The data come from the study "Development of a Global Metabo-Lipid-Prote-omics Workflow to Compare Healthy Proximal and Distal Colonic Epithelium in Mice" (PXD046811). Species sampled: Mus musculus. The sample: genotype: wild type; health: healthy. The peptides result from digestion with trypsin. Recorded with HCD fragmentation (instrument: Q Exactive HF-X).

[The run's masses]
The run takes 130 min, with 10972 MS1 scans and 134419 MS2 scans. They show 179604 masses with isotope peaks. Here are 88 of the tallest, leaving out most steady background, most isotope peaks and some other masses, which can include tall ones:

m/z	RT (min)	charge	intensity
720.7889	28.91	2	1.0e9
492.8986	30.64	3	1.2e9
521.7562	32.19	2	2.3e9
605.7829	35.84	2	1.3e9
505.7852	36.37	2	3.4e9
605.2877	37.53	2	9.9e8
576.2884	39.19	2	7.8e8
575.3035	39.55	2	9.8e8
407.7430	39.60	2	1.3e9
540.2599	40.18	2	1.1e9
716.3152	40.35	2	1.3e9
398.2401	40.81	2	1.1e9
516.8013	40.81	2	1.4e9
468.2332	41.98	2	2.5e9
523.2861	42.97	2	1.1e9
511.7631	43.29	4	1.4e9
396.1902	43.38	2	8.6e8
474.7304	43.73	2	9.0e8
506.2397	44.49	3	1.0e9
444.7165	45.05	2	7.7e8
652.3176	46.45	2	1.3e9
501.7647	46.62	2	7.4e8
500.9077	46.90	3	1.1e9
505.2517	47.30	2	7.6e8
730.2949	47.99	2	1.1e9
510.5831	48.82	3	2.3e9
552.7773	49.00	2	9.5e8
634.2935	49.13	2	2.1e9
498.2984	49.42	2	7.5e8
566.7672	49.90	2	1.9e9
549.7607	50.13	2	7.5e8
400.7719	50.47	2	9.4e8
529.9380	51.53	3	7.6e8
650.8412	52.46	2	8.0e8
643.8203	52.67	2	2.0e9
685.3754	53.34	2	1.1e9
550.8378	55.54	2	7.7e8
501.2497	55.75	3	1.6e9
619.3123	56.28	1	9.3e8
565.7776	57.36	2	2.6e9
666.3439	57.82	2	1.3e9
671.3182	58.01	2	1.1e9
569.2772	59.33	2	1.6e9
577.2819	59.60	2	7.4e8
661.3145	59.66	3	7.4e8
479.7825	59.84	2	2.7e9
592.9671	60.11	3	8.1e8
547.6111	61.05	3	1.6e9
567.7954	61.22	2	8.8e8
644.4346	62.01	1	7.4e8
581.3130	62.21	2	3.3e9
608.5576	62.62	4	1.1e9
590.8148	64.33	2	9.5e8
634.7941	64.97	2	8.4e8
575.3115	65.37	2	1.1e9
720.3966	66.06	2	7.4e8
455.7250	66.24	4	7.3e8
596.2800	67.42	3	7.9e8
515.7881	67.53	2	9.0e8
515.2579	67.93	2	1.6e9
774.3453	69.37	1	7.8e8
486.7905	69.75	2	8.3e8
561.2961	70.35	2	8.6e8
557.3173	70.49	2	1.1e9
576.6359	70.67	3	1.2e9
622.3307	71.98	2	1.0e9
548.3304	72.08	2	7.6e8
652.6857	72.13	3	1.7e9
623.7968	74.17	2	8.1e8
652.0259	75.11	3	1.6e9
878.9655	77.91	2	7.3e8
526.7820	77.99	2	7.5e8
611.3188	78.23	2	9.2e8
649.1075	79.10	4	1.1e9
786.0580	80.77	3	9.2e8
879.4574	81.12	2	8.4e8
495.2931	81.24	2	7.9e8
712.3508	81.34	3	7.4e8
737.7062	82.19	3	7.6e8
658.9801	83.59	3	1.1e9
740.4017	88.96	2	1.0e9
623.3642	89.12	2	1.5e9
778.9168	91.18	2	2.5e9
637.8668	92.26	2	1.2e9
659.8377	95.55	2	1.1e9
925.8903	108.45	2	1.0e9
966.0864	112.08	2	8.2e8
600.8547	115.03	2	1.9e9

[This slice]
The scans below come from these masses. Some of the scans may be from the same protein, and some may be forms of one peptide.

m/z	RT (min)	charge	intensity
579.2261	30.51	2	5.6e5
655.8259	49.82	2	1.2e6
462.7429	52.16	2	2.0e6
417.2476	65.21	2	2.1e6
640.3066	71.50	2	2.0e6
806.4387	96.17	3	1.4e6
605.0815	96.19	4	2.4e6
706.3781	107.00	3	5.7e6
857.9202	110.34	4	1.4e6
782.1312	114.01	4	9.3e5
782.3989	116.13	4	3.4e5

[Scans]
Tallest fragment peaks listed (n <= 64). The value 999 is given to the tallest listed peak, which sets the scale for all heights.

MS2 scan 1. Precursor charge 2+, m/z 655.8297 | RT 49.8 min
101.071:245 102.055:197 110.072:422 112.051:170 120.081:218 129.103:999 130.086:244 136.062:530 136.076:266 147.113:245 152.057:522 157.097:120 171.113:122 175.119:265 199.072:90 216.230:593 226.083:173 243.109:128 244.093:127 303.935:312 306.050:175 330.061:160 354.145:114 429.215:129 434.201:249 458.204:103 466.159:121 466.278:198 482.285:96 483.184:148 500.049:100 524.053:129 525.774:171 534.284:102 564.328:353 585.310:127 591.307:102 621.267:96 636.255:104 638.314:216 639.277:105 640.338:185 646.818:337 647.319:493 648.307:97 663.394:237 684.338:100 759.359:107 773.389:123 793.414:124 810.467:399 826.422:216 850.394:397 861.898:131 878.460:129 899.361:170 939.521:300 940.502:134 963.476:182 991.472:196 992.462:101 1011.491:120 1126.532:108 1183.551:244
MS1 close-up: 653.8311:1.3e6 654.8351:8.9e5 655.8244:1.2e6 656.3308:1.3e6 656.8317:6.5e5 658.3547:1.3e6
Ranking:
  ENQEFVNFRK - high
From: Protein NipSnap homolog 2 (Nipsnap2, O55126)
Fragment assignments: {"101.071": "imm(Q)", "102.055": "a1", "120.081": "imm(F)", "129.103": "y1-H2O", "130.086": "y1-NH3", "147.113": "y1", "226.083": "b2-H2O", "244.093": "b2", "354.145": "b3-H2O", "483.184": "b4-H2O", "525.774": "y8-NH3(2+)", "534.284": "y8(2+)", "564.328": "y4", "591.307": "y9(2+)", "646.818": "prec-H2O(2+)", "647.319": "prec-NH3(2+)", "663.394": "y5", "810.467": "y6", "939.521": "y7"}

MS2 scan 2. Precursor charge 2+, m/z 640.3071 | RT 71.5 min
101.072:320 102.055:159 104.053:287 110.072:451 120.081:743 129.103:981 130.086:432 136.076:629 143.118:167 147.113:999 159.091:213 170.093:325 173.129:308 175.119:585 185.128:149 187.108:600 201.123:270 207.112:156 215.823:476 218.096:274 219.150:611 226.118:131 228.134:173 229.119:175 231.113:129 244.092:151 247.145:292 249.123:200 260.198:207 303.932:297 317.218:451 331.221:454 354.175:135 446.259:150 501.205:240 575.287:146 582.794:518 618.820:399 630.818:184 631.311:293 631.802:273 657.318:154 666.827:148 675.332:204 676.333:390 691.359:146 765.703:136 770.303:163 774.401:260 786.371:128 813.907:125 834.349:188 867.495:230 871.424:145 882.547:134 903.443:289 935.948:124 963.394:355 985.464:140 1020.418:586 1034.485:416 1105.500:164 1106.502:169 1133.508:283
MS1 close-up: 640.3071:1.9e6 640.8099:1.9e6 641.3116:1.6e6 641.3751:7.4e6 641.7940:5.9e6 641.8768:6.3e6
Ranking:
  DRNDFWEGIK - high
From: WD repeat-containing protein 44 (Wdr44, Q6NVE8)
Fragment assignments: {"102.055": "imm(E)", "120.081": "imm(F)", "129.103": "y1-H2O", "130.086": "y1-NH3", "147.113": "y1", "159.091": "imm(W)", "260.198": "y2", "317.218": "y3", "446.259": "y4", "501.205": "b4", "582.794": "y9(2+)", "631.802": "prec-NH3(2+)", "834.349": "b6", "963.394": "b7", "1020.418": "b8", "1105.500": "a9", "1106.502": "a9 M+1", "1133.508": "b9"}

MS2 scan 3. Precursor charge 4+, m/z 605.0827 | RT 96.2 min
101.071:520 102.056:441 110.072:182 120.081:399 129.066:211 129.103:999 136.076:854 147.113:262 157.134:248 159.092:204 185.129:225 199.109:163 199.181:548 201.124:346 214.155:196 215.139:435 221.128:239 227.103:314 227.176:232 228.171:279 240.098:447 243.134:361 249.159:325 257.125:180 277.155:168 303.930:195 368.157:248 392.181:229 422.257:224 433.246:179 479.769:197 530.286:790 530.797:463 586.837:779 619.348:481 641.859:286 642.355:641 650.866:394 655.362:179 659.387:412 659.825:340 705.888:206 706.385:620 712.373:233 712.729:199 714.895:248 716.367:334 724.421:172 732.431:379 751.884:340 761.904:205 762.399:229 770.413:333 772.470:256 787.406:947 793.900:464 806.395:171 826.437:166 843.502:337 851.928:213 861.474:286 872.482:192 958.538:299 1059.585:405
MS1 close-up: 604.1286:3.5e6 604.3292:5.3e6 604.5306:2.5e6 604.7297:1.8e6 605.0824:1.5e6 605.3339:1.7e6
Ranking:
  VKLYDIEQQQITDALENIRK - high
From: Lambda-crystallin homolog (Cryl1, Q99KP3)
Fragment assignments: {"101.071": "imm(Q)", "102.056": "imm(E)", "129.103": "y1-H2O", "136.076": "imm(Y)", "147.113": "y1", "157.134": "internal AL-CO", "185.129": "internal AL", "215.139": "internal IT", "228.171": "b2", "243.134": "internal IE", "249.159": "internal LY-CO", "257.125": "internal QQ", "277.155": "internal LY", "392.181": "internal LYD", "422.257": "y7(2+)", "479.769": "y8(2+)", "586.837": "y10(2+)", "619.348": "b5", "641.859": "y11-H2O(2+)", "642.355": "y5-NH3", "650.866": "y11(2+)", "659.387": "y5", "705.888": "y12-H2O(2+)", "706.385": "y12-NH3(2+)", "714.895": "y12(2+)", "732.431": "b6", "770.413": "y13-NH3(2+)", "772.470": "y6", "843.502": "y7", "861.474": "b7", "958.538": "y8", "1059.585": "y9"}

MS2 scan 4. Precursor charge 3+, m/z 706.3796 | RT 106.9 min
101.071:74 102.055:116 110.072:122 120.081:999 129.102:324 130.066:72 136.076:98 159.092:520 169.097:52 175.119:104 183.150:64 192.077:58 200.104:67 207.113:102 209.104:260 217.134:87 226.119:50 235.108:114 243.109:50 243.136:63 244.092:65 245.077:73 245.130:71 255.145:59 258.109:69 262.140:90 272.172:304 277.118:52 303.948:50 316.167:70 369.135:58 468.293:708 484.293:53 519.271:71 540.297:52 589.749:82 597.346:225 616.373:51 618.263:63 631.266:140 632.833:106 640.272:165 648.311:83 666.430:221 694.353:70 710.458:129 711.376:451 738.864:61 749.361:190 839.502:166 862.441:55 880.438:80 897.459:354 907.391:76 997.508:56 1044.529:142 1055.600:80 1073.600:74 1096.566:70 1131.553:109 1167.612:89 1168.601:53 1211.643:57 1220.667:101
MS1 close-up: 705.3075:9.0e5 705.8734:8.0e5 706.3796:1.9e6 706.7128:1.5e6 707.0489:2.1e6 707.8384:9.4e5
Ranking:
  KNQLLLEFSFWNEPVPR - high
From: Protein NipSnap homolog 2 (Nipsnap2, O55126)
Fragment assignments: {"101.071": "imm(Q)", "102.055": "imm(E)", "120.081": "imm(F)", "159.092": "imm(W)", "175.119": "y1", "207.113": "internal FS-CO", "226.119": "b2-NH3", "235.108": "internal FS", "243.109": "internal NQ", "243.136": "internal LE", "244.092": "internal NE", "255.145": "y2-NH3", "272.172": "y2", "277.118": "internal EF", "468.293": "y4", "484.293": "b4", "694.353": "y6-NH3", "710.458": "b6", "711.376": "y6", "839.502": "b7", "880.438": "y7-NH3", "897.459": "y7", "1044.529": "y8", "1055.600": "b9-H2O", "1073.600": "b9", "1131.553": "y9", "1220.667": "b10"}

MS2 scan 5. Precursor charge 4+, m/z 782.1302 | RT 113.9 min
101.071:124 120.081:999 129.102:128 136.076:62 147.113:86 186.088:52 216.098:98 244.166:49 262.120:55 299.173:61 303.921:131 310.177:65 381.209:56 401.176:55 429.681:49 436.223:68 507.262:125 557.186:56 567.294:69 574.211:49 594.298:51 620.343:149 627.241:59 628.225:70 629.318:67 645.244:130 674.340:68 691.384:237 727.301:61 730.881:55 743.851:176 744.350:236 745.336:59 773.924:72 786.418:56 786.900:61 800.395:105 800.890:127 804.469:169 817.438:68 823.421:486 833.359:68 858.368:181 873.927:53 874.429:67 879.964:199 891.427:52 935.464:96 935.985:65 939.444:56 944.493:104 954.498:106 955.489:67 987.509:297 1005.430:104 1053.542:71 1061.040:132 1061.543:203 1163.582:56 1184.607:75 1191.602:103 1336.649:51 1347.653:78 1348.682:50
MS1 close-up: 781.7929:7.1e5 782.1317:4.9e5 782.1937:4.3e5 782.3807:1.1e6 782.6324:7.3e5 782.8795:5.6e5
Ranking:
  QDSNEAVGGFFSQIGQLYMVHHLWAYK - high
From: a variant or close relative of Protein NipSnap homolog 2 (Nipsnap2, O55126)
Fragment assignments: {"101.071": "a1", "120.081": "imm(F)", "129.102": "y1-H2O", "136.076": "imm(Y)", "147.113": "y1", "186.088": "internal GQ", "216.098": "a2", "262.120": "internal GGF", "299.173": "internal QIG", "310.177": "y2", "507.262": "internal LYMV", "557.186": "b5-NH3", "567.294": "y4", "574.211": "b5", "627.241": "b6-H2O", "628.225": "b6-NH3", "645.244": "b6", "674.340": "y10(2+)", "730.881": "y11(2+)", "817.438": "y6", "823.421": "y13(2+)", "858.368": "b9", "879.964": "y14(2+)", "939.444": "b25(3+)", "954.498": "y7", "987.509": "y16(2+)", "1005.430": "b10", "1061.040": "y17(2+)", "1061.543": "y17(2+) M+1", "1184.607": "y9", "1191.602": "y20(2+)"}

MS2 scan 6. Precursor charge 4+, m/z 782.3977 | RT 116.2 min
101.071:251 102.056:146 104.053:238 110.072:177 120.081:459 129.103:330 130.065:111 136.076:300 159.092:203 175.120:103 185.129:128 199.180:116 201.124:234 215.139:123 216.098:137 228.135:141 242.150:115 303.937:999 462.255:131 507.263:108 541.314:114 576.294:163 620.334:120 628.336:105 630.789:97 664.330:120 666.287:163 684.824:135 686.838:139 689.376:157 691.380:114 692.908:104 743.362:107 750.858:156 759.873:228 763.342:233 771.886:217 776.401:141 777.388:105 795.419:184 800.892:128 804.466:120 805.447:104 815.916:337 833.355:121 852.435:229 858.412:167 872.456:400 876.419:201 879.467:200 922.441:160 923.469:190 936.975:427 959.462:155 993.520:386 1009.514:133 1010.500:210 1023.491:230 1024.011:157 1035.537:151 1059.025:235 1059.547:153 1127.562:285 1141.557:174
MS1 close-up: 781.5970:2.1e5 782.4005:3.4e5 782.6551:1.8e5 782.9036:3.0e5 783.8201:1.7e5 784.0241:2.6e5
Ranking:
  LHAVC(cam)TLSQMLEILQQQEKIDADMVGR - fairly high
From: Uridine 5'-monophosphate synthase (Umps, P13439)
Fragment assignments: {"101.071": "imm(Q)", "102.056": "imm(E)", "104.053": "imm(M)", "110.072": "imm(H)", "175.120": "y1", "462.255": "y4", "664.330": "b6-H2O", "686.838": "y12-NH3(2+)", "750.858": "y13-NH3(2+)", "763.342": "y7", "795.419": "b7", "815.916": "y14(2+)", "858.412": "y8-H2O", "872.456": "y15(2+)", "876.419": "y8", "936.975": "y16(2+)", "993.520": "y17(2+)", "1010.500": "b9", "1059.025": "y18(2+)", "1141.557": "b10"}
Probably co-isolated: DRSSGYPLTIEGFAYLWSGAR, 3+, precursor 782.72. Ions: b6 666.287, y6 689.376, y7 852.435, y8 923.469, y10 1127.562

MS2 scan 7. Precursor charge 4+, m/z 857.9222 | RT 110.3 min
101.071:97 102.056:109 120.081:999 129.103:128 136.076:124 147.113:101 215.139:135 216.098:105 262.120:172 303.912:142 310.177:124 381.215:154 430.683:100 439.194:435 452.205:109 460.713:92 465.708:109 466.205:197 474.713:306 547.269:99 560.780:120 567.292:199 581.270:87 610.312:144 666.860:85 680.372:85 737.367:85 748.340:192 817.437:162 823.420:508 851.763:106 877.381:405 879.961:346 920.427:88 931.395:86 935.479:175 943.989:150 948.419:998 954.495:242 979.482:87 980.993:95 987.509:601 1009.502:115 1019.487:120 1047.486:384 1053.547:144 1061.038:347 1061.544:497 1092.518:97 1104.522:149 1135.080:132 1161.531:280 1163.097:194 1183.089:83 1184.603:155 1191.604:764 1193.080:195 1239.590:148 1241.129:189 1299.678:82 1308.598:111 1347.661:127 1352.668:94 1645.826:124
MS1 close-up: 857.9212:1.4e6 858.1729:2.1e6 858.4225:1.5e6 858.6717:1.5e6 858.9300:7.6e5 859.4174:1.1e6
Compared with scan 5, this peptide measures about 303.17 Da heavier. Shared peaks include scan 5's y6, y7, y9, y13(2+), y14(2+), y16(2+), y17(2+) and y20(2+). Shifted by that mass: that scan's b5 to 877.381 (b7 here), b6 to 948.419 (b8 here), b9 to 1161.531 (b11 here), b10 to 1308.598 (b12 here).
Ranking:
  FRQDSNEAVGGFFSQIGQLYMVHHLWAYK - high
From: a variant or close relative of Protein NipSnap homolog 2 (Nipsnap2, O55126)
Fragment assignments: {"101.071": "imm(Q)", "102.056": "imm(E)", "120.081": "imm(F)", "129.103": "y1-H2O", "136.076": "imm(Y)", "147.113": "y1", "216.098": "internal SQ", "262.120": "internal GGF", "310.177": "y2", "381.215": "y3", "430.683": "b7-NH3(2+)", "439.194": "b7(2+)", "465.708": "b8-H2O(2+)", "466.205": "b8-NH3(2+)", "474.713": "b8(2+)", "547.269": "b4", "567.292": "y4", "581.270": "b11(2+)", "680.372": "y5", "748.340": "b6", "817.437": "y6", "823.420": "y13(2+)", "877.381": "b7", "879.961": "y14(2+)", "920.427": "a8", "931.395": "b8-NH3", "935.479": "y15-NH3(2+)", "943.989": "y15(2+)", "948.419": "b8", "954.495": "y7", "987.509": "y16(2+)", "1019.487": "a9", "1047.486": "b9", "1061.038": "y17(2+)", "1061.544": "y17(2+) M+1", "1104.522": "b10", "1161.531": "b11", "1163.097": "y19(2+)", "1183.089": "y20-NH3(2+)", "1184.603": "y9", "1191.604": "y20(2+)", "1241.129": "y21(2+)", "1308.598": "b12", "1347.661": "y10", "1645.826": "y13"}

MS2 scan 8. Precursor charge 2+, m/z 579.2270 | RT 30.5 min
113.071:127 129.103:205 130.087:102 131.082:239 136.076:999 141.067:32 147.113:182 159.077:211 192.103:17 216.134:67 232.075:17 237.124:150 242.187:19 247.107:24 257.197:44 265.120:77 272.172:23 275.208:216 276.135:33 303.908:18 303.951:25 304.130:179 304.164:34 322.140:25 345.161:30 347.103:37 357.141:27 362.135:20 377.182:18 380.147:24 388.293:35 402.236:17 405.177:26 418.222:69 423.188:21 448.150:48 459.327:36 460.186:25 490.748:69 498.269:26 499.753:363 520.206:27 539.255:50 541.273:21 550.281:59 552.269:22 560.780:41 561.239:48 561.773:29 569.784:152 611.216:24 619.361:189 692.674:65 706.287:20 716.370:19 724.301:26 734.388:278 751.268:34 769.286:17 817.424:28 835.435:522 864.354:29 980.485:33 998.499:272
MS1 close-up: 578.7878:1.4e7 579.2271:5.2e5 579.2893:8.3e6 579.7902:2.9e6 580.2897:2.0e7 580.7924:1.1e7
Ranking: unidentified
Some peaks fit a peptide that may have been co-isolated: GTYTDC(cam)AIKK, 2+, precursor 578.79. Ions: y1 147.113, b2 159.077, y2 275.208, b3 322.140, y3 388.293, b4 423.188, y4 459.327, y5 619.361, y6 734.388, b7 769.286, y7 835.435, y8 998.499

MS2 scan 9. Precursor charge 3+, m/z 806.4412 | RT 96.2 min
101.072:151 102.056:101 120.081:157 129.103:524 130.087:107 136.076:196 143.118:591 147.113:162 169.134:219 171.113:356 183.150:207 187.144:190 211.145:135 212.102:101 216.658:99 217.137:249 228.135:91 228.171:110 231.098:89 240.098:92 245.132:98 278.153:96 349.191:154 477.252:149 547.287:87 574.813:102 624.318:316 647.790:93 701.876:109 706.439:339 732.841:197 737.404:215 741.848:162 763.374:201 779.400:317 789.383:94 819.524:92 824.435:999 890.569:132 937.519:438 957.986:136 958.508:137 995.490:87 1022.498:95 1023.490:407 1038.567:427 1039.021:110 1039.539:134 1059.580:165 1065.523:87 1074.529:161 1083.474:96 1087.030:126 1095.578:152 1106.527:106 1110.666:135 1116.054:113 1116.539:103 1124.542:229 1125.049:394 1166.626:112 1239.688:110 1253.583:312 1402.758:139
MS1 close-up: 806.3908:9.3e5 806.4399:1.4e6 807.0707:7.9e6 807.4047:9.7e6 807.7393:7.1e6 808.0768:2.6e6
The same neutral mass as scan 3, in a different charge state and at about the same time. Recurring here: scan 3's b2, y1 and y9.
Ranking:
  VKLYDIEQQQITDALENIRK - low
From: Lambda-crystallin homolog (Cryl1, Q99KP3), if the peptide is right
Fragment assignments: {"101.072": "imm(Q)", "102.056": "imm(E)", "129.103": "y1-H2O", "130.087": "y1-NH3", "136.076": "imm(Y)", "147.113": "y1", "211.145": "b2-NH3", "228.171": "b2", "779.400": "b13-NH3(2+)", "1059.580": "y9", "1095.578": "y18(2+)"}

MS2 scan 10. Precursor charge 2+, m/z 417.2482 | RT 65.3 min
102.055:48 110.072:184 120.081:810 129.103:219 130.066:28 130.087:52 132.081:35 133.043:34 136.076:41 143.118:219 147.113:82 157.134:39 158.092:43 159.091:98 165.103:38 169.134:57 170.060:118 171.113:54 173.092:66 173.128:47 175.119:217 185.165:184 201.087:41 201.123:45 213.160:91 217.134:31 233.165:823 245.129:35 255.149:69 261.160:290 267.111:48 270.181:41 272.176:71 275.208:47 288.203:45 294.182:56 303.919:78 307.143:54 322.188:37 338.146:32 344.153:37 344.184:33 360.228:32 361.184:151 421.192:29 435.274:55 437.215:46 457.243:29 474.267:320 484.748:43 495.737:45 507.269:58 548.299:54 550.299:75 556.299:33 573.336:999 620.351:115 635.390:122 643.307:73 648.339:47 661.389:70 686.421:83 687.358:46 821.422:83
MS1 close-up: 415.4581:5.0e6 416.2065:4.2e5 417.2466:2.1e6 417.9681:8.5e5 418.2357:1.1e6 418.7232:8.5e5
Ranking:
  FIVEGLR - high
From: STE20-related kinase adapter protein alpha (Strada, Q3UUJ4)
Fragment assignments: {"102.055": "imm(E)", "120.081": "imm(F)", "143.118": "internal GL-CO", "158.092": "y1-NH3", "171.113": "internal GL", "175.119": "y1", "185.165": "internal IV-CO", "213.160": "internal IV", "233.165": "a2", "261.160": "b2", "288.203": "y2", "360.228": "b3", "457.243": "y4-NH3", "474.267": "y4", "573.336": "y5", "686.421": "y6"}

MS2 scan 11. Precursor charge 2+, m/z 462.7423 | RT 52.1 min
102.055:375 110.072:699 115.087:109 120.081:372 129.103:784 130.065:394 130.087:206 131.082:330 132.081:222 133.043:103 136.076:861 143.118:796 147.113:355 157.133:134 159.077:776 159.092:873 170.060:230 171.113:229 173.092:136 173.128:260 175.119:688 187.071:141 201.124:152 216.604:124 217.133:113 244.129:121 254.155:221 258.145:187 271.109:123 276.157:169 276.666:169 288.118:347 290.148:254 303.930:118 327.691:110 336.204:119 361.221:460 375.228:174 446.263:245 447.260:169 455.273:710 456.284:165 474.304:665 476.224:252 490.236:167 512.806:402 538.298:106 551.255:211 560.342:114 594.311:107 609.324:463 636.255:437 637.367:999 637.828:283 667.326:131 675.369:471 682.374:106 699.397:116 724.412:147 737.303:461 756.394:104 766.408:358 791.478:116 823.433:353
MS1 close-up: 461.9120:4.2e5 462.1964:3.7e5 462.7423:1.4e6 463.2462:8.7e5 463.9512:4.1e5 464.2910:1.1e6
Ranking:
  TGEYVTVR - high
From: STE20-related kinase adapter protein alpha (Strada, Q3UUJ4)
Fragment assignments: {"102.055": "imm(E)", "131.082": "a2", "136.076": "imm(Y)", "159.077": "b2", "175.119": "y1", "288.118": "b3", "474.304": "y4", "637.367": "y5", "766.408": "y6", "823.433": "y7"}

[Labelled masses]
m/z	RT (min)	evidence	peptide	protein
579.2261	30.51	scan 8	not assigned	-
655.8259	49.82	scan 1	ENQEFVNFRK	Nipsnap2
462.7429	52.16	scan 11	TGEYVTVR	Strada
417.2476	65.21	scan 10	FIVEGLR	Strada
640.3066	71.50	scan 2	DRNDFWEGIK	Wdr44
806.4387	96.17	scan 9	VKLYDIEQQQITDALENIRK (uncertain)	Cryl1, if the peptide is right
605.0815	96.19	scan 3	VKLYDIEQQQITDALENIRK	Cryl1
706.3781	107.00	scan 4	KNQLLLEFSFWNEPVPR	Nipsnap2
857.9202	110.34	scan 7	FRQDSNEAVGGFFSQIGQLYMVHHLWAYK	a variant or close relative of Nipsnap2
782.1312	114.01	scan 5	QDSNEAVGGFFSQIGQLYMVHHLWAYK	a variant or close relative of Nipsnap2
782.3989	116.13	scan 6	LHAVC(cam)TLSQMLEILQQQEKIDADMVGR	Umps

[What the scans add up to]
- Scans 1, 4, 5 and 7: 4 peptides of Protein NipSnap homolog 2 (Nipsnap2, O55126) or of its close relatives.
- Scans 10 and 11: 2 peptides of STE20-related kinase adapter protein alpha (Strada, Q3UUJ4). These scans cover residues 19-25 and 93-100 of its 431 residues.